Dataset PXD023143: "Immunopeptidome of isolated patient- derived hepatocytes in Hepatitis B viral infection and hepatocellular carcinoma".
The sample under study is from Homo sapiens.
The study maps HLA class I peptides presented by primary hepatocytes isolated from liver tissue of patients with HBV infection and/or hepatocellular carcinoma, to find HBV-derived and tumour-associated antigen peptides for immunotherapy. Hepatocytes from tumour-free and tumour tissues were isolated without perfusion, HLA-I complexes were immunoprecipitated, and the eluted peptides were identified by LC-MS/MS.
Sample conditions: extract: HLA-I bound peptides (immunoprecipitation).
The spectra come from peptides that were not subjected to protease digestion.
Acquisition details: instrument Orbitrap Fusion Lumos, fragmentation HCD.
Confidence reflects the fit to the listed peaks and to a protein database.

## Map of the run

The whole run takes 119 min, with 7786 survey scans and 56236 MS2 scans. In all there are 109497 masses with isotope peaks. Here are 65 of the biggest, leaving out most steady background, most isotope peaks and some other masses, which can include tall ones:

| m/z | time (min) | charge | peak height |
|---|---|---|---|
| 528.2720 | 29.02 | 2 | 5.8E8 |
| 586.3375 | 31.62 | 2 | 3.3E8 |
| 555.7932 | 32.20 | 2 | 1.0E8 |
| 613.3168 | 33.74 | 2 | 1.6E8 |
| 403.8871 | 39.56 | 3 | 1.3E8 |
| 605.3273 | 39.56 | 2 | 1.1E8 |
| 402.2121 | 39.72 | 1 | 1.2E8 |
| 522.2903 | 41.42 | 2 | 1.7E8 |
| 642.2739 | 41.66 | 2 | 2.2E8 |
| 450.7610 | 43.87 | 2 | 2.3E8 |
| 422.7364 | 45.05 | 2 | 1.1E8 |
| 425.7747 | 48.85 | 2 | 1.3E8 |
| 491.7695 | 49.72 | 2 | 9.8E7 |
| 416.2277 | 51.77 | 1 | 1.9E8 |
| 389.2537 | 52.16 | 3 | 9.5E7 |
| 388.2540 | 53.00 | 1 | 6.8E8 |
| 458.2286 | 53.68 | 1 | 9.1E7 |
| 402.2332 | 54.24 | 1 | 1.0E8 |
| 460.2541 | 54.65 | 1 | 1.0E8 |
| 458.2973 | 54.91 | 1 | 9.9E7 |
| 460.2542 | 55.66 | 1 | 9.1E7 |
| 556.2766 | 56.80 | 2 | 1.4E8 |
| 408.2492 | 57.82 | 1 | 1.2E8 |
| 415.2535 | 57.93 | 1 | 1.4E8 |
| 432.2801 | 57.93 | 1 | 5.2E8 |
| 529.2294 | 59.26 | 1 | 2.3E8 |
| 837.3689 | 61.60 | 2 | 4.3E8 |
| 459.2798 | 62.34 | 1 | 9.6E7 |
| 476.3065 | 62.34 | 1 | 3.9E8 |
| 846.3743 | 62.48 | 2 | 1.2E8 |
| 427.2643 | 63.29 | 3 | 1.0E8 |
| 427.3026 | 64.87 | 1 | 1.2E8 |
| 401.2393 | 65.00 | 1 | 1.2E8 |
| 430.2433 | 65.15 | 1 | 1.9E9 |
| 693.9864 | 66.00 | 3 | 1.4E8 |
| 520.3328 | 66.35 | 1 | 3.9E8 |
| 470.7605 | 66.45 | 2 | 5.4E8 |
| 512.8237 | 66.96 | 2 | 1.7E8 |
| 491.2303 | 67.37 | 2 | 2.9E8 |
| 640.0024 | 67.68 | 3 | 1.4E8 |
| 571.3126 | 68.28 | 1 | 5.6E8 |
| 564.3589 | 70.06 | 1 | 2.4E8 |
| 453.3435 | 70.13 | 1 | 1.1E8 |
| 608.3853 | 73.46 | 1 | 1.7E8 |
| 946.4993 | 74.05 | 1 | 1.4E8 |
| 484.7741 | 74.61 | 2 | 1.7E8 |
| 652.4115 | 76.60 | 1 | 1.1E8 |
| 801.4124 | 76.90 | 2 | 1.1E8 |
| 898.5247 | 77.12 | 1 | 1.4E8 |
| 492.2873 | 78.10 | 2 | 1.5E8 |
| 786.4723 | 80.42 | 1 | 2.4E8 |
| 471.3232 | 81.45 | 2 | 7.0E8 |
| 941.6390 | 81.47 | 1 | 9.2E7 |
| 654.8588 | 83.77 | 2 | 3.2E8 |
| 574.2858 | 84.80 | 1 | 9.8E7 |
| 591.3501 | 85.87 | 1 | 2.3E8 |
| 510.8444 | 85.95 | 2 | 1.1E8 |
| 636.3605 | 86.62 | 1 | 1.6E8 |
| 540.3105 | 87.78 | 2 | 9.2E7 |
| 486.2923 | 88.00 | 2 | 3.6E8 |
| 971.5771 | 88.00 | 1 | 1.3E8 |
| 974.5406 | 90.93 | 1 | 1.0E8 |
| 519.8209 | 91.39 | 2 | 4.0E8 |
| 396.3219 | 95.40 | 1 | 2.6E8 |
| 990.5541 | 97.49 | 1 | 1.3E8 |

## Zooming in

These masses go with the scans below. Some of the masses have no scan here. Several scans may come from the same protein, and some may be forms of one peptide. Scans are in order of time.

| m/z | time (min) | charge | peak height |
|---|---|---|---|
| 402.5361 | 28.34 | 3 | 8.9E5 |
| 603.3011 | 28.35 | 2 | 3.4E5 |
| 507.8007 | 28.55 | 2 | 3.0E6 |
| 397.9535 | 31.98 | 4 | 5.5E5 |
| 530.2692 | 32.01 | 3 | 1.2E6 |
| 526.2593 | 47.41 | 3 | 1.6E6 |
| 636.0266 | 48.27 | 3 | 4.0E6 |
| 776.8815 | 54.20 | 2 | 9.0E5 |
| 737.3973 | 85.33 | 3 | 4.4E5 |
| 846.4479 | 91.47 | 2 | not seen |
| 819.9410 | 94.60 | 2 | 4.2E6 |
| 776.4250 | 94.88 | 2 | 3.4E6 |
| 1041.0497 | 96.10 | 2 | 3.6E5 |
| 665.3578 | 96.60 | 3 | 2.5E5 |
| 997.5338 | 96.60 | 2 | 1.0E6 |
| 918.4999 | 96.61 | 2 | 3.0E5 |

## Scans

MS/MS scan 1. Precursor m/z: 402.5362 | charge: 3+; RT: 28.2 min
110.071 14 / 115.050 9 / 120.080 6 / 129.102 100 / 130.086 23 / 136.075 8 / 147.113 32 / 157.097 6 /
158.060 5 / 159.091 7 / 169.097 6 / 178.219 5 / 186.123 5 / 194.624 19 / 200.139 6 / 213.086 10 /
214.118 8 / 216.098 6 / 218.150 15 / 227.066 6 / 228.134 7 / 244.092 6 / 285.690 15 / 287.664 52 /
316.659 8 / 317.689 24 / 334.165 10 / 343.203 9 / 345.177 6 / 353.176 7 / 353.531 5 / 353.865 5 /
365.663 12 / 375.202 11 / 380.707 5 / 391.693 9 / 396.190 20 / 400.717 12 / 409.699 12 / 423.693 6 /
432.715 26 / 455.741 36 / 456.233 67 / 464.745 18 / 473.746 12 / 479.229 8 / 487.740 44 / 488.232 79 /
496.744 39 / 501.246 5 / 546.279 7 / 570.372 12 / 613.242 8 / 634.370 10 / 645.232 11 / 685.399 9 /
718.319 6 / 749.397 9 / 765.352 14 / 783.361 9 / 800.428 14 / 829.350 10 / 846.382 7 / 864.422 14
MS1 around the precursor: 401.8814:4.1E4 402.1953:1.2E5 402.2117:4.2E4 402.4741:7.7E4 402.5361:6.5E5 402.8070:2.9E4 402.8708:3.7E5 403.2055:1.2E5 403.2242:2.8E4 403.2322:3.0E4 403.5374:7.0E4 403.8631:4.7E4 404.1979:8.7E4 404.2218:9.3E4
Likeliest peptide: GGVQDDM(+15.99)RIAK
Probability: 99%
Source protein: Aldehyde dehydrogenase X, mitochondrial (ALDH1B1, P30837)
Fragment annotation: 129.102 [y1-18] | 488.232 [y8-17(2+)] | 487.740 [y8-18(2+)] | 496.744 [y8(2+)] | 147.113 [y1] | 432.715 [y7(2+)] | 317.689 [y5(2+)] | 130.086 [y1-17] | 464.745 [y8-64(2+)] | 218.150 [y2] | 285.690 [y5-64(2+)] | 800.428 [y7-64] | 864.422 [y7] | 400.717 [y7-64(2+)] | 570.372 [y5-64] | 375.202 [y6(2+)] | 634.370 [y5] | 685.399 [y6-64] | 343.203 [y6-64(2+)] | 115.050 [b2] | 749.397 [y6] | 214.118 [b3] | 546.279 [y9(2+)] | 200.139 [y2-18] | 186.123 [a3]

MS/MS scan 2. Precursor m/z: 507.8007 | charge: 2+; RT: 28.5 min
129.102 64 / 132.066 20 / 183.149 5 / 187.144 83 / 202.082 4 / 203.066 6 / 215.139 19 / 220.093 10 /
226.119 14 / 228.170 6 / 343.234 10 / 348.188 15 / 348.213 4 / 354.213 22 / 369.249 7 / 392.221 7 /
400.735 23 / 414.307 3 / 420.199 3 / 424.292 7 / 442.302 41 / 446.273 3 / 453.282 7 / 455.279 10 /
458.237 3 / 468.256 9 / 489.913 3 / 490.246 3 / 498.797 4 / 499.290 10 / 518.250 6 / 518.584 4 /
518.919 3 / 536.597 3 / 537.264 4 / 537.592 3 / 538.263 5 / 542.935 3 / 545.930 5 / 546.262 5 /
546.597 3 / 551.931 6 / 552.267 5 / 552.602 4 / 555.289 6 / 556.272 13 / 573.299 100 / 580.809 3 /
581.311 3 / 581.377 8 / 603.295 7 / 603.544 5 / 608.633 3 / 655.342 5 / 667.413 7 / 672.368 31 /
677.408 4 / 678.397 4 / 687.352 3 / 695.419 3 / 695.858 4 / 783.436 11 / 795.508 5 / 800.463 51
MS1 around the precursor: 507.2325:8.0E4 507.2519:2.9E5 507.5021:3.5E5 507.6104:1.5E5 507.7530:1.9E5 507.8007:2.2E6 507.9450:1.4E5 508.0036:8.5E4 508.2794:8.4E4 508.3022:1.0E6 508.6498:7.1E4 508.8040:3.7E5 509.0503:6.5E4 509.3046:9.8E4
Likeliest peptide: TIKVPQKNS
Probability: 99%
Source protein: Aldehyde dehydrogenase X, mitochondrial (ALDH1B1, P30837)
Fragment annotation: 573.299 [y5] | 187.144 [a2] | 800.463 [y7] | 442.302 [b4] | 672.368 [y6] | 400.735 [y7(2+)] | 354.213 [internal-PQK] | 215.139 [b2] | 348.188 [y3] | 226.119 [internal-PQ] | 556.272 [y5-17] | 783.436 [y7-17] | 220.093 [y2] | 343.234 [b3] | 455.279 [b8(2+)] | 499.290 [p-17(2+)] | 468.256 [internal-PQKN] | 667.413 [b6] | 392.221 [y7-17(2+)] | 424.292 [b4-18] | 453.282 [internal-KVPQ] | 203.066 [y2-17] | 555.289 [y5-18] | 228.170 [internal-KV] | 655.342 [y6-17] | 795.508 [b7] | 498.797 [p-18(2+)] | 202.082 [y2-18] | 458.237 [y4-18] | 446.273 [b8-18(2+)] | 414.307 [a4]

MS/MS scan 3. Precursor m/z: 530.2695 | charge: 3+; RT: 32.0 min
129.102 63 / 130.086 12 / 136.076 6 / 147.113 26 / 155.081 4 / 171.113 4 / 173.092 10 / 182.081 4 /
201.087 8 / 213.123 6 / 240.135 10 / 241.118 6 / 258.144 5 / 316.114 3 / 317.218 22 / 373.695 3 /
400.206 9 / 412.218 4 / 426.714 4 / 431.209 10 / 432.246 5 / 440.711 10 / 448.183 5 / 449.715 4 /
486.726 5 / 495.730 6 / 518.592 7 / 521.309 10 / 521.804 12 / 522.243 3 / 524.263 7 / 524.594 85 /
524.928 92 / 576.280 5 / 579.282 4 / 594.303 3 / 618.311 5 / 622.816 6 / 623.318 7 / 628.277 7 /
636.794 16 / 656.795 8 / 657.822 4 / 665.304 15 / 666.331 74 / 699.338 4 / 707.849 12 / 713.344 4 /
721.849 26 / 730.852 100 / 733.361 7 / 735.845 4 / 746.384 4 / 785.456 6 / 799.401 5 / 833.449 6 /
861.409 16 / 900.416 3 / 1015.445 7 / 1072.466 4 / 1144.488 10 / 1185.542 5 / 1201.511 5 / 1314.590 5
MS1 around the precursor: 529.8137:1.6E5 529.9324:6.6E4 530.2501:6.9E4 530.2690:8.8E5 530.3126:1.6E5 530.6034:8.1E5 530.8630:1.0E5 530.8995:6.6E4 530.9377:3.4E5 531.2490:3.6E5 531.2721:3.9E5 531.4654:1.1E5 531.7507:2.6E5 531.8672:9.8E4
Likeliest peptide: KESGNGRELGEDGLK
Probability: 99%
Source protein: Aldehyde dehydrogenase X, mitochondrial (ALDH1B1, P30837)
Fragment annotation: 730.852 [y14(2+)] | 524.928 [p-17(3+) 13C] | 524.594 [p-17(3+)] | 666.331 [y13(2+)] | 129.102 [y1-18] | 721.849 [b14(2+)] | 147.113 [y1] | 317.218 [y3] | 636.794 [b12(2+)] | 665.304 [b13(2+)] | 130.086 [y1-17] | 173.092 [b3(2+)] | 240.135 [b2-18] | 656.795 [b13-17(2+)] | 623.318 [y12(2+) 13C] | 628.277 [b12-17(2+)] | 524.263 [p-18(3+)] | 622.816 [y12(2+)] | 241.118 [b2-17] | 258.144 [b2] | 432.246 [y4] | 618.311 [y6] | 657.822 [y13-17(2+)] | 579.282 [b11(2+)] | 171.113 [internal-LG] | 594.303 [y11(2+)]

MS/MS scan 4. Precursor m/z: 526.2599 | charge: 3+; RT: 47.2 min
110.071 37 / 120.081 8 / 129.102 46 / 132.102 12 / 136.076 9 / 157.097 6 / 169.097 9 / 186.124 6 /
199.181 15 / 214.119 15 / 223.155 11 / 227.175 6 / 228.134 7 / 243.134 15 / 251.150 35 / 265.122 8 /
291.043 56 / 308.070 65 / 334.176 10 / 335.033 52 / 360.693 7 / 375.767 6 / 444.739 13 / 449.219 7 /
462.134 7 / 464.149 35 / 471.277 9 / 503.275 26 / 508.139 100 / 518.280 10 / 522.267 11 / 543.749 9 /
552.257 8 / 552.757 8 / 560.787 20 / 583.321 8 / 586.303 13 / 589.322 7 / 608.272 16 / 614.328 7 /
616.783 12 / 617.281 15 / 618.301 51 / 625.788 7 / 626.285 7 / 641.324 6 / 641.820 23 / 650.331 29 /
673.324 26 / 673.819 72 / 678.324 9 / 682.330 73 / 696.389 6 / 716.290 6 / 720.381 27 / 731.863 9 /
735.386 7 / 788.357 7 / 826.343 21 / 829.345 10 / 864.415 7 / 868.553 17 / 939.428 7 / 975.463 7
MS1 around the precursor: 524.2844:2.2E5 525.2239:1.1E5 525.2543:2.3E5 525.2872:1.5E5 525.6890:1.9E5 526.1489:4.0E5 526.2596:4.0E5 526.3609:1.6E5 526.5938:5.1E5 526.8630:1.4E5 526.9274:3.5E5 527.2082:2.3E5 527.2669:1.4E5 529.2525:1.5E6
Against scan 1, the neutral mass is about 371.17 Da heavier. The peaks in common include scan 1's b3. Shifted by that mass, divided by the ion's charge: that scan's y1 to 518.280 (y4 here), y2 to 589.322 (y5 here), y5(2+) to 503.275 (y8(2+) here), y6(2+) to 560.787 (y9(2+) here), y7(2+) to 618.301 (y10(2+) here).
Likeliest peptide: GGVQDDM(+15.99)RIAKEEI
Probability: 99%
Source protein: Aldehyde dehydrogenase X, mitochondrial (ALDH1B1, P30837)
Fragment annotation: 682.330 [y11(2+)] | 673.819 [y11-17(2+)] | 618.301 [y10(2+)] | 650.331 [y11-64(2+)] | 673.324 [y11-18(2+)] | 503.275 [y8(2+)] | 560.787 [y9(2+)] | 243.134 [y2-18] | 214.119 [b3] | 586.303 [y10-64(2+)] | 132.102 [y1] | 518.280 [y4] | 731.863 [y12(2+)] | 471.277 [y8-64(2+)] | 589.322 [y5] | 186.124 [a3]

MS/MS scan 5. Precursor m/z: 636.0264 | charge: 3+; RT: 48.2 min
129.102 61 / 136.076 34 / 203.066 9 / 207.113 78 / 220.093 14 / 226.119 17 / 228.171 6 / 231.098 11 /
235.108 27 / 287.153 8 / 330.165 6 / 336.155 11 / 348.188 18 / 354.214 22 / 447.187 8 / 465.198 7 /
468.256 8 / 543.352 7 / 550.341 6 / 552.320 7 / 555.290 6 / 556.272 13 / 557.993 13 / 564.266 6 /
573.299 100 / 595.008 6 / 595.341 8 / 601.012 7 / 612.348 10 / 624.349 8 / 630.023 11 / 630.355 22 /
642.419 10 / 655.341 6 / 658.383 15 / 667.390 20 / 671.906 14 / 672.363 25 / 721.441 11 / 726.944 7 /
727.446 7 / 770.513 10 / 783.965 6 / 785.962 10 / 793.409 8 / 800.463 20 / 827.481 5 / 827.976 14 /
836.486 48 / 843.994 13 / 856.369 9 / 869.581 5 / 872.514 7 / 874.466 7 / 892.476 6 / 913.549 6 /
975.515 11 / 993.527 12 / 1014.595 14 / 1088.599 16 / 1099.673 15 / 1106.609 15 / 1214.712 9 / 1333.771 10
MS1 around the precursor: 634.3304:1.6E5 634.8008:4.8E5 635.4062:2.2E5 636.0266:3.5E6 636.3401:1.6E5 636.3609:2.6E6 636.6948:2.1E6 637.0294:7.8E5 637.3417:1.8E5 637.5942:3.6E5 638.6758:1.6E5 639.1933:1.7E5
Compared with scan 2, this peptide measures about 891.47 Da heavier. Shared peaks include scan 2's y2, y3, y5, y6 and y7. Shifted by that mass: that scan's b2 to 1106.609 (b10 here), b4 to 1333.771 (b12 here).
Likeliest peptide: AYTEVKTVTIKVPQKNS
Probability: 99%
Source protein: Aldehyde dehydrogenase X, mitochondrial (ALDH1B1, P30837)
Fragment annotation: 573.299 [y5] | 207.113 [a2] | 836.486 [y15(2+)] | 136.076 [immonium Y] | 235.108 [b2] | 672.363 [y6] | 630.355 [p-17(3+)] | 354.214 [internal-PQK] | 800.463 [y7] | 667.390 [b12(2+)] | 348.188 [y3] | 226.119 [internal-PQ] | 1088.599 [b10-18] | 1106.609 [b10] | 658.383 [b12-18(2+)] | 220.093 [y2] | 1014.595 [y9] | 827.976 [y15-17(2+)] | 671.906 [y12(2+)] | 556.272 [y5-17] | 557.993 [y15(3+)] | 843.994 [b15(2+)] | 993.527 [b9] | 975.515 [b9-18] | 630.023 [p-18(3+)] | 721.441 [y13(2+)] | 231.098 [internal-TE] | 336.155 [b3] | 1333.771 [b12] | 785.962 [y14(2+)] | 612.348 [y16(3+)] | 1214.712 [y11] | 203.066 [y2-17] | 447.187 [b4-18] | 468.256 [internal-PQKN] | 287.153 [y5(2+)] | 793.409 [b7] | 874.466 [b8-18] | 465.198 [b4] | 555.290 [y5-18] | 913.549 [y8] | 892.476 [b8] | 330.165 [internal-TEV] | 228.171 [internal-VK] | 564.266 [b5] | 655.341 [y6-17] | 827.481 [y15-18(2+)]

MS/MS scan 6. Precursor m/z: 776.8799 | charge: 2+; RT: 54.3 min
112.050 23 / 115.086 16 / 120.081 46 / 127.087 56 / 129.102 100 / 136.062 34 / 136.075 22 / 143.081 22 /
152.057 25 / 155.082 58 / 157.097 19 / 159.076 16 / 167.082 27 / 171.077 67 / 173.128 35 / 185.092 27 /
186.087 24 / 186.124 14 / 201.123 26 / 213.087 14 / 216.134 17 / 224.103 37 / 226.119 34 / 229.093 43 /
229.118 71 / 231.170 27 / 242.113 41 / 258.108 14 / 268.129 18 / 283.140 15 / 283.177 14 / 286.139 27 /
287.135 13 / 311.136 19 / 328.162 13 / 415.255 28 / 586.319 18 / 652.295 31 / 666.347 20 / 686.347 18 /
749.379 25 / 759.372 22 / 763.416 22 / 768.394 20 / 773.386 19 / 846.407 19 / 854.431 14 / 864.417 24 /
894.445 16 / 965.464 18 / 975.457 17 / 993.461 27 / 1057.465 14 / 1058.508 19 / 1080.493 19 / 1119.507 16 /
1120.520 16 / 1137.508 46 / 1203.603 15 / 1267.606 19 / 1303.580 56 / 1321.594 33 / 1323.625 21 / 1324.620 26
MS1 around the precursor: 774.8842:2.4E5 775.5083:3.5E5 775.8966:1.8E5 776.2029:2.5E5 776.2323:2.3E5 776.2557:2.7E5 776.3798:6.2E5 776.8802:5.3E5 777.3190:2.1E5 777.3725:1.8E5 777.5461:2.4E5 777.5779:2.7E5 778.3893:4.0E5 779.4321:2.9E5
Likeliest peptide: none found
Several fragments fit a peptide of similar m/z: ISKQEYDESGPSIV (2+, m/z 776.38): 201.123 [b2] | 231.170 [y2] | 415.255 [y4] | 586.319 [b5] | 749.379 [b6] | 1137.508 [b10] | 1321.594 [b12]

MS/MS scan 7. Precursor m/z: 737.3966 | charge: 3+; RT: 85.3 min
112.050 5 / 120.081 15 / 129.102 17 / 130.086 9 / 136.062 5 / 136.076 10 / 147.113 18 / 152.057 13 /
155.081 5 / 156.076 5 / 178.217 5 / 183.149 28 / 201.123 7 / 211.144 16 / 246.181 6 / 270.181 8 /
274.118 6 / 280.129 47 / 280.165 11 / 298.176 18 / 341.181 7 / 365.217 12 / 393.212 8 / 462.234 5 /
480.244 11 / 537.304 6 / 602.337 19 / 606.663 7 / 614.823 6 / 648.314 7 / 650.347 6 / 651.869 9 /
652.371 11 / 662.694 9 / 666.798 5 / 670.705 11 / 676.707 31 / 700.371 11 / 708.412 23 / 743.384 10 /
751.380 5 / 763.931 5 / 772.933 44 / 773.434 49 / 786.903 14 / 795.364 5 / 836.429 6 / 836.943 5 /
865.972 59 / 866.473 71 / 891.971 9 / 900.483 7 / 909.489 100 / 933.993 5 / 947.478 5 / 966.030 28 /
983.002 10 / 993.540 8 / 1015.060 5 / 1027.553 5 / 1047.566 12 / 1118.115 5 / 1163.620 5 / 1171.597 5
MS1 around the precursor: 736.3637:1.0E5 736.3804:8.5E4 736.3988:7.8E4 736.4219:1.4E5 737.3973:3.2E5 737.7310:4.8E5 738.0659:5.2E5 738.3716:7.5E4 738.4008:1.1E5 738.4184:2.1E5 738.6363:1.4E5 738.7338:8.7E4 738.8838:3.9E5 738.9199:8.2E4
Likeliest peptide: (-17.03)-QAPLSWELVRPHIYGYAVK
Probability: 99%
Source protein: Thiol S-methyltransferase TMT1A (TMT1A, Q9H8H3)
Fragment annotation: 909.489 [y15(2+)] | 866.473 [y14(2+) 13C] | 865.972 [y14(2+)] | 773.434 [y13(2+) 13C] | 280.129 [b3] | 772.933 [y13(2+)] | 676.707 [y17(3+)] | 966.030 [y16(2+)] | 183.149 [internal-PL-28] | 708.412 [y12(2+)] | 602.337 [y10(2+)] | 147.113 [y1] | 298.176 [internal-PLS] | 129.102 [y1-18] | 211.144 [internal-PL] | 365.217 [a4] | 1047.566 [y9] | 280.165 [internal-PLS-18] | 700.371 [y6] | 652.371 [y11(2+) 13C] | 480.244 [b5] | 983.002 [b17(2+)] | 136.076 [immonium Y] | 130.086 [y1-17] | 651.869 [y11(2+)] | 393.212 [b4] | 648.314 [b6-18] | 201.123 [internal-LS] | 900.483 [y15-18(2+)] | 246.181 [y2] | 537.304 [y5] | 274.118 [internal-SW] | 763.931 [y13-18(2+)] | 462.234 [b5-18] | 1163.620 [b10] | 795.364 [b7] | 155.081 [a2] | 947.478 [b16(2+)]

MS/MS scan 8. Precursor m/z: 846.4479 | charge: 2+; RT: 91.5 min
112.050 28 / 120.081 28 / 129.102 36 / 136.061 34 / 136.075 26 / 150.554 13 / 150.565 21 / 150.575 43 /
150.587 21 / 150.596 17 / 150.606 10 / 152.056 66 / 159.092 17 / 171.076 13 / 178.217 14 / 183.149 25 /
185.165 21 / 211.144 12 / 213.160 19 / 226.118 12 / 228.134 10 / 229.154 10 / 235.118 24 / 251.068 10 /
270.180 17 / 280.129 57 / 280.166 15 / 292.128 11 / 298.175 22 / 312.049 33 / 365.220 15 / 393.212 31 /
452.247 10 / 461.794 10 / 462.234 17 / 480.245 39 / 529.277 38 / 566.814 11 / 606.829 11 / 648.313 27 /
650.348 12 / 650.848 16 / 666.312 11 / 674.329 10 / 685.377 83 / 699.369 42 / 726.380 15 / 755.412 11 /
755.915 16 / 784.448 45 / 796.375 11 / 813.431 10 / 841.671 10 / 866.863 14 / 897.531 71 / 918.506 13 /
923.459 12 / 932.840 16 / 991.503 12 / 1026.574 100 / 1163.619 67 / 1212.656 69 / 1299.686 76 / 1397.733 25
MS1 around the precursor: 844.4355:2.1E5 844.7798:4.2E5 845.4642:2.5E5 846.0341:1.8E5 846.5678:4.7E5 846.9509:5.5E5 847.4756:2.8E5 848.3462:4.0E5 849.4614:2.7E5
Against scan 7, this peptide measures about 518.29 Da lighter. Recurring here: scan 7's b3, b4, b5 and b10. Shifted by that mass, divided by the ion's charge: that scan's y9 to 529.277 (y4 here), y14(2+) to 606.829 (y9(2+) here), y15(2+) to 650.348 (y10(2+) here).
Likeliest peptide: (-17.03)-QAPLSWELVRPHIY
Probability: 99%
Source protein: Thiol S-methyltransferase TMT1A (TMT1A, Q9H8H3)
Fragment annotation: 1026.574 [y8] | 685.377 [y5] | 1299.686 [y10] | 897.531 [y7] | 1212.656 [y9] | 1163.619 [b10] | 280.129 [b3] | 784.448 [y6] | 699.369 [b12(2+)] | 480.245 [b5] | 529.277 [y4] | 393.212 [b4] | 648.313 [b6-18] | 136.075 [immonium Y] | 183.149 [internal-PL-28] | 1397.733 [b12] | 235.118 [internal-PH] | 298.175 [internal-PLS] | 185.165 [internal-LV-28] | 213.160 [internal-LV] | 462.234 [b5-18] | 159.092 [immonium W] | 650.848 [y10(2+) 13C] | 755.915 [b13(2+)] | 365.220 [a4] | 280.166 [internal-PLS-18] | 726.380 [internal-PLSWEL] | 211.144 [internal-PL] | 650.348 [y10(2+)] | 755.412 [y12(2+)] | 606.829 [y9(2+)] | 452.247 [a5]

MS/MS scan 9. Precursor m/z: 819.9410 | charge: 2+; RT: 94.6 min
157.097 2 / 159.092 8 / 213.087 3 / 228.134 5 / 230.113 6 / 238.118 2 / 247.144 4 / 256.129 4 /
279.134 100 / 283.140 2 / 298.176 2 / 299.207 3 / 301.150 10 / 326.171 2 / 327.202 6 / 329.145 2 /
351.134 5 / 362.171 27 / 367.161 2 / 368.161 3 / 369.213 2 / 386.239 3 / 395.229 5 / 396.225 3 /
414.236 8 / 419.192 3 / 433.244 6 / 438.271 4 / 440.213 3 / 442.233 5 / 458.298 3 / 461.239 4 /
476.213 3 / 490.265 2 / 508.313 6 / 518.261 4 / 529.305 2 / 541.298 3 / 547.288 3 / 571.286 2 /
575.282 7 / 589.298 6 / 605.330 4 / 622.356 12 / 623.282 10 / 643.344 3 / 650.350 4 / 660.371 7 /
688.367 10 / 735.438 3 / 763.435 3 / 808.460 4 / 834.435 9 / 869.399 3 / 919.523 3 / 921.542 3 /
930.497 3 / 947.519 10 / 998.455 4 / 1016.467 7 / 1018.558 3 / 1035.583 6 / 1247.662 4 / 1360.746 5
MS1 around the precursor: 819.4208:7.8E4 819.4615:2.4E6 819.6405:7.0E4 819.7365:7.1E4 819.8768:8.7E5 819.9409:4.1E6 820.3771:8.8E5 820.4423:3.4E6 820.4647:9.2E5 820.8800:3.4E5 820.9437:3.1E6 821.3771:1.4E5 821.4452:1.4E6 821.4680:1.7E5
Likeliest peptide: SAAALPSPILNPDIPY
Probability: 99%
Source protein: Aldehyde dehydrogenase X, mitochondrial (ALDH1B1, P30837)
Fragment annotation: 279.134 [y2] | 622.356 [internal-PSPILN] | 301.150 [b4] | 414.236 [b5] | 327.202 [internal-AAAL] | 508.313 [internal-PSPIL] | 230.113 [b3] | 1035.583 [b11] | 1360.746 [b14] | 395.229 [internal-LPSP] | 1247.662 [b13] | 650.350 [internal-PILNPD] | 438.271 [internal-PILN] | 808.460 [b9] | 386.239 [a5] | 1018.558 [b11-17] | 921.542 [b10] | 440.213 [internal-LNPD] | 396.225 [b5-18] | 326.171 [internal-PDI] | 369.213 [internal-ALPS] | 298.176 [internal-LPS] | 283.140 [b4-18]

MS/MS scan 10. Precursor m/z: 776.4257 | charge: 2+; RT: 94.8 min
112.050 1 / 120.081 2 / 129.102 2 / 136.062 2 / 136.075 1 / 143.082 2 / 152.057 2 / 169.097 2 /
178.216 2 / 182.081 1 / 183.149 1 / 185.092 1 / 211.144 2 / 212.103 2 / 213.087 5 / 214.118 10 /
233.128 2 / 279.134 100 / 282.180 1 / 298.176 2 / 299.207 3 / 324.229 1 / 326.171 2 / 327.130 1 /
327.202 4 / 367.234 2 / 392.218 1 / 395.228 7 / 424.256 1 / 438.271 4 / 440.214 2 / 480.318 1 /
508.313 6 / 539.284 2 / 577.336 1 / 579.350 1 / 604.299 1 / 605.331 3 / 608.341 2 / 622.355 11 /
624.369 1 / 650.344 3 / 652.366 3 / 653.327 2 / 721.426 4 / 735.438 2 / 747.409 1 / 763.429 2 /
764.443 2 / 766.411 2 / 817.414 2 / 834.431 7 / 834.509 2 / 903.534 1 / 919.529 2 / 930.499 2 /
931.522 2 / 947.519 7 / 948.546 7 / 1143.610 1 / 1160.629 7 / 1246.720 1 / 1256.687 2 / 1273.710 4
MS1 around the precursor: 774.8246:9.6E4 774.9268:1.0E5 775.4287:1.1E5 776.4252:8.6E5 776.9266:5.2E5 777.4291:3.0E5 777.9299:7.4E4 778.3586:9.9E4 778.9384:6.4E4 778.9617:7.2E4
Compared with scan 9, the neutral mass is about 87.03 Da lighter. Shared peaks include that scan's y2. Moved by the same mass: scan 9's b3 to 143.082 (b2 here), b4 to 214.118 (b3 here), b5 to 327.202 (b4 here), b9 to 721.426 (b8 here), b10 to 834.509 (b9 here).
Likeliest peptide: AAALPSPILNPDIPY
Probability: 99%
Source protein: Aldehyde dehydrogenase X, mitochondrial (ALDH1B1, P30837)
Fragment annotation: 279.134 [y2] | 622.355 [internal-PSPILN] | 214.118 [b3] | 948.546 [b10] | 1160.629 [b12] | 395.228 [internal-LPSP] | 508.313 [internal-PSPIL] | 213.087 [internal-PD] | 721.426 [b8] | 1273.710 [b13] | 438.271 [internal-PILN] | 327.202 [b4] | 299.207 [a4] | 440.214 [internal-LNPD] | 931.522 [b10-17] | 326.171 [internal-PDI] | 143.082 [b2] | 1256.687 [b13-17] | 834.509 [b9] | 211.144 [internal-LP] | 298.176 [internal-LPS] | 608.341 [b7] | 212.103 [internal-NP] | 324.229 [internal-PIL] | 185.092 [internal-PS] | 1143.610 [b12-17] | 183.149 [internal-LP-28] | 424.256 [b5] | 282.180 [internal-ALP] | 182.081 [y1] | 327.130 [internal-NPD] | 604.299 [y5] | 136.075 [immonium Y] | 392.218 [y3]

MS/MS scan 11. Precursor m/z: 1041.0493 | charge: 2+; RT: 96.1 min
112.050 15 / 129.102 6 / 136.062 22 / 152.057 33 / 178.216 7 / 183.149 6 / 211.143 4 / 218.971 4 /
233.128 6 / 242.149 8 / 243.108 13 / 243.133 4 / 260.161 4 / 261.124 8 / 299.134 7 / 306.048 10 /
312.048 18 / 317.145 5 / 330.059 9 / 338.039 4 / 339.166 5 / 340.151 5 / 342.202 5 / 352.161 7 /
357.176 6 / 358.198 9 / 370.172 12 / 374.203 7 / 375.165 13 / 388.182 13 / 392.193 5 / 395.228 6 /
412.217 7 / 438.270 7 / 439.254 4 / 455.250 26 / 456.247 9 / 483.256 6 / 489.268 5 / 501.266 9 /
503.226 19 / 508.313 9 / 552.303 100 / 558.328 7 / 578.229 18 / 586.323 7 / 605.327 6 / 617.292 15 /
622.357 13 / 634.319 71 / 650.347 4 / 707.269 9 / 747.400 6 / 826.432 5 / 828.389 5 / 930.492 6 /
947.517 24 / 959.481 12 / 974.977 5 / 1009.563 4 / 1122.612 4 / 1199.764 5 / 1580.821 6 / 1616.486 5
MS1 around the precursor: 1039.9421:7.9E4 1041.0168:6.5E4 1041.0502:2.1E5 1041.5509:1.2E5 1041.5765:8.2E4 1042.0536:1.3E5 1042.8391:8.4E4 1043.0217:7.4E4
Likeliest peptide: SSAAALPSPILNPDIPYNQL
Probability: 90%
Source protein: Aldehyde dehydrogenase X, mitochondrial (ALDH1B1, P30837)
Fragment annotation: 634.319 [y5] | 503.226 [internal-PYNQ] | 617.292 [y5-17] | 388.182 [b5] | 622.357 [internal-PSPILN] | 375.165 [internal-PYN] | 959.481 [y8] | 370.172 [b5-18] | 508.313 [internal-PSPIL] | 501.266 [b6] | 242.149 [y2-18] | 438.270 [internal-PILN] | 374.203 [y3] | 299.134 [b4-18] | 747.400 [y6] | 483.256 [b6-18] | 1580.821 [y14] | 395.228 [internal-LPSP] | 357.176 [y3-17] | 317.145 [b4] | 1122.612 [b12] | 650.347 [internal-PILNPD] | 260.161 [y2] | 243.133 [y2-17]

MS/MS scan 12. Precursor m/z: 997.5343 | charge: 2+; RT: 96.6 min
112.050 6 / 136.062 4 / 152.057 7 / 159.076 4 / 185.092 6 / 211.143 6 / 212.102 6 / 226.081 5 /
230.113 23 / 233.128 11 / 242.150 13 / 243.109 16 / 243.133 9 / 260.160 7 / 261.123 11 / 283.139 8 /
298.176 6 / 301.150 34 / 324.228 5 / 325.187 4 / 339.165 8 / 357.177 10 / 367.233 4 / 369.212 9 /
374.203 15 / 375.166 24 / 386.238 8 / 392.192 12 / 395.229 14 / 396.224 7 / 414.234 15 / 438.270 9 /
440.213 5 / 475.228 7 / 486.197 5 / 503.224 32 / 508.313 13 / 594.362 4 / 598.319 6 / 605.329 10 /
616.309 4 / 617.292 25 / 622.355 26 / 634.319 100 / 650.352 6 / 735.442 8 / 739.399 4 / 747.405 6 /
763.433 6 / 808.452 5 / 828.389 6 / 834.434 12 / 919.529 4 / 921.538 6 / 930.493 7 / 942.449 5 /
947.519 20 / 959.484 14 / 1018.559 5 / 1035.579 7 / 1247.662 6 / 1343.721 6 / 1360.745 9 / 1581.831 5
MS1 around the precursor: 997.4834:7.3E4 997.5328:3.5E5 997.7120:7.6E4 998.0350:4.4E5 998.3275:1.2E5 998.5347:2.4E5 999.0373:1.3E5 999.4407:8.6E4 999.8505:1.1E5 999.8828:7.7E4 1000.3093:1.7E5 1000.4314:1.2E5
Relative to scan 11, the neutral mass is about 87.03 Da lighter. The peaks in common include that scan's y2, y3, y5, y6 and y8. Moved by the same mass: scan 11's b4 to 230.113 (b3 here), b5 to 301.150 (b4 here), b6 to 414.234 (b5 here), b12 to 1035.579 (b11 here).
Likeliest peptide: SAAALPSPILNPDIPYNQL
Probability: 99%
Source protein: Aldehyde dehydrogenase X, mitochondrial (ALDH1B1, P30837)
Fragment annotation: 634.319 [y5] | 301.150 [b4] | 503.224 [internal-PYNQ] | 622.355 [internal-PSPILN] | 617.292 [y5-17] | 375.166 [internal-PYN] | 230.113 [b3] | 243.109 [internal-NQ] | 374.203 [y3] | 414.234 [b5] | 959.484 [y8] | 395.229 [internal-LPSP] | 508.313 [internal-PSPIL] | 242.150 [y2-18] | 233.128 [internal-PY-28] | 261.123 [internal-PY] | 357.177 [y3-17] | 1360.745 [b14] | 369.212 [internal-ALPS] | 243.133 [y2-17] | 438.270 [internal-PILN] | 283.139 [b4-18] | 386.238 [a5] | 396.224 [b5-18] | 260.160 [y2] | 1035.579 [b11] | 1343.721 [b14-17] | 598.319 [b7] | 1247.662 [b13] | 185.092 [internal-PS] | 298.176 [internal-LPS] | 747.405 [y6] | 921.538 [b10] | 650.352 [internal-PILNPD] | 211.143 [internal-LP] | 212.102 [b3-18] | 942.449 [y8-17] | 808.452 [b9] | 440.213 [internal-LNPD] | 1018.559 [b11-17] | 324.228 [internal-PIL] | 159.076 [b2] | 325.187 [internal-LNP]

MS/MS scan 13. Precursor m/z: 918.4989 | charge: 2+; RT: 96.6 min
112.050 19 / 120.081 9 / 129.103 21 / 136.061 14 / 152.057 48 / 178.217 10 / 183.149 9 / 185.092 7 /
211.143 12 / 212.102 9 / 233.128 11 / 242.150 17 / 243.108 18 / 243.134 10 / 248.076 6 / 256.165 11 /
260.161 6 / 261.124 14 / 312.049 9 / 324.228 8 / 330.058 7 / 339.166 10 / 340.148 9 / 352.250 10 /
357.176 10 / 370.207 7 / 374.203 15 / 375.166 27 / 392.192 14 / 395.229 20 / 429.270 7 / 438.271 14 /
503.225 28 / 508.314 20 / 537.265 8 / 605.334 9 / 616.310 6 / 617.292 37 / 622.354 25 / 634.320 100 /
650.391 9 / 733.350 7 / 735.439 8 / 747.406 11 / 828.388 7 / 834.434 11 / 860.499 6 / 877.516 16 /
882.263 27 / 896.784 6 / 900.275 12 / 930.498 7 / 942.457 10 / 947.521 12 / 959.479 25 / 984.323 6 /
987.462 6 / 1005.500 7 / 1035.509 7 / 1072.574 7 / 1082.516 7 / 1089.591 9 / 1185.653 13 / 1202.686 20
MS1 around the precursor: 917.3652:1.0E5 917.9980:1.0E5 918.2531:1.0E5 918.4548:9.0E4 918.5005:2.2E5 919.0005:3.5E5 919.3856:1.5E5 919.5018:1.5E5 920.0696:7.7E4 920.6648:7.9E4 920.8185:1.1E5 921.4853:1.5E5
Relative to scan 12, the neutral mass is about 158.07 Da lighter. Recurring here: that scan's y2, y3, y5, y6 and y8. Shifted by that mass: scan 12's b5 to 256.165 (b3 here), b9 to 650.391 (b7 here), b11 to 877.516 (b9 here), b13 to 1089.591 (b11 here), b14 to 1202.686 (b12 here).
Likeliest peptide: AALPSPILNPDIPYNQL
Probability: 99%
Source protein: Aldehyde dehydrogenase X, mitochondrial (ALDH1B1, P30837)
Fragment annotation: 634.320 [y5] | 617.292 [y5-17] | 503.225 [internal-PYNQ] | 375.166 [internal-PYN] | 959.479 [y8] | 622.354 [internal-PSPILN] | 1202.686 [b12] | 395.229 [internal-LPSP] | 508.314 [internal-PSPIL] | 242.150 [y2-18] | 877.516 [b9] | 374.203 [y3] | 438.271 [internal-PILN] | 1185.653 [b12-17] | 256.165 [b3] | 747.406 [y6] | 243.134 [y2-17] | 942.457 [y8-17] | 357.176 [y3-17] | 1089.591 [b11] | 650.391 [b7] | 324.228 [internal-PIL] | 537.265 [y4] | 1072.574 [b11-17] | 860.499 [b9-17] | 260.161 [y2]

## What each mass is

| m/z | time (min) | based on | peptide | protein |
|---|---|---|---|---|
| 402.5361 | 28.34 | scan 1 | GGVQDDM(+15.99)RIAK | ALDH1B1 |
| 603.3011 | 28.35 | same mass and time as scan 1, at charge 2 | GGVQDDM(+15.99)RIAK | ALDH1B1 |
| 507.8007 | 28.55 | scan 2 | TIKVPQKNS | ALDH1B1 |
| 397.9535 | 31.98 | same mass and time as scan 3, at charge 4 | KESGNGRELGEDGLK | ALDH1B1 |
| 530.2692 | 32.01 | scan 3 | KESGNGRELGEDGLK | ALDH1B1 |
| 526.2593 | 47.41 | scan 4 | GGVQDDM(+15.99)RIAKEEI | ALDH1B1 |
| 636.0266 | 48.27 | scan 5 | AYTEVKTVTIKVPQKNS | ALDH1B1 |
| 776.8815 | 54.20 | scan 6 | unknown | - |
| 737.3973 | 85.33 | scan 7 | (-17.03)-QAPLSWELVRPHIYGYAVK | TMT1A |
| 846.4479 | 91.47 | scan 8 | (-17.03)-QAPLSWELVRPHIY | TMT1A |
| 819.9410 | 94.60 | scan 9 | SAAALPSPILNPDIPY | ALDH1B1 |
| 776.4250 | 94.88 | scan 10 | AAALPSPILNPDIPY | ALDH1B1 |
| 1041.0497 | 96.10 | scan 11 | SSAAALPSPILNPDIPYNQL | ALDH1B1 |
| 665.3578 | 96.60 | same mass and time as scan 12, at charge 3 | SAAALPSPILNPDIPYNQL | ALDH1B1 |
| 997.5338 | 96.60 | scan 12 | SAAALPSPILNPDIPYNQL | ALDH1B1 |
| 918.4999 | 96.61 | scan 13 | AALPSPILNPDIPYNQL | ALDH1B1 |

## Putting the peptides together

- Scans 1, 2, 3, 4, 5, 9, 10, 11, 12 and 13: 10 peptides of Aldehyde dehydrogenase X, mitochondrial (ALDH1B1, P30837). These scans cover residues 20-39, 404-417 and 486-517 of its 517 residues.
- Scans 7 and 8: 2 peptides of Thiol S-methyltransferase TMT1A (TMT1A, Q9H8H3). These scans cover residues 226-244 of its 244 residues.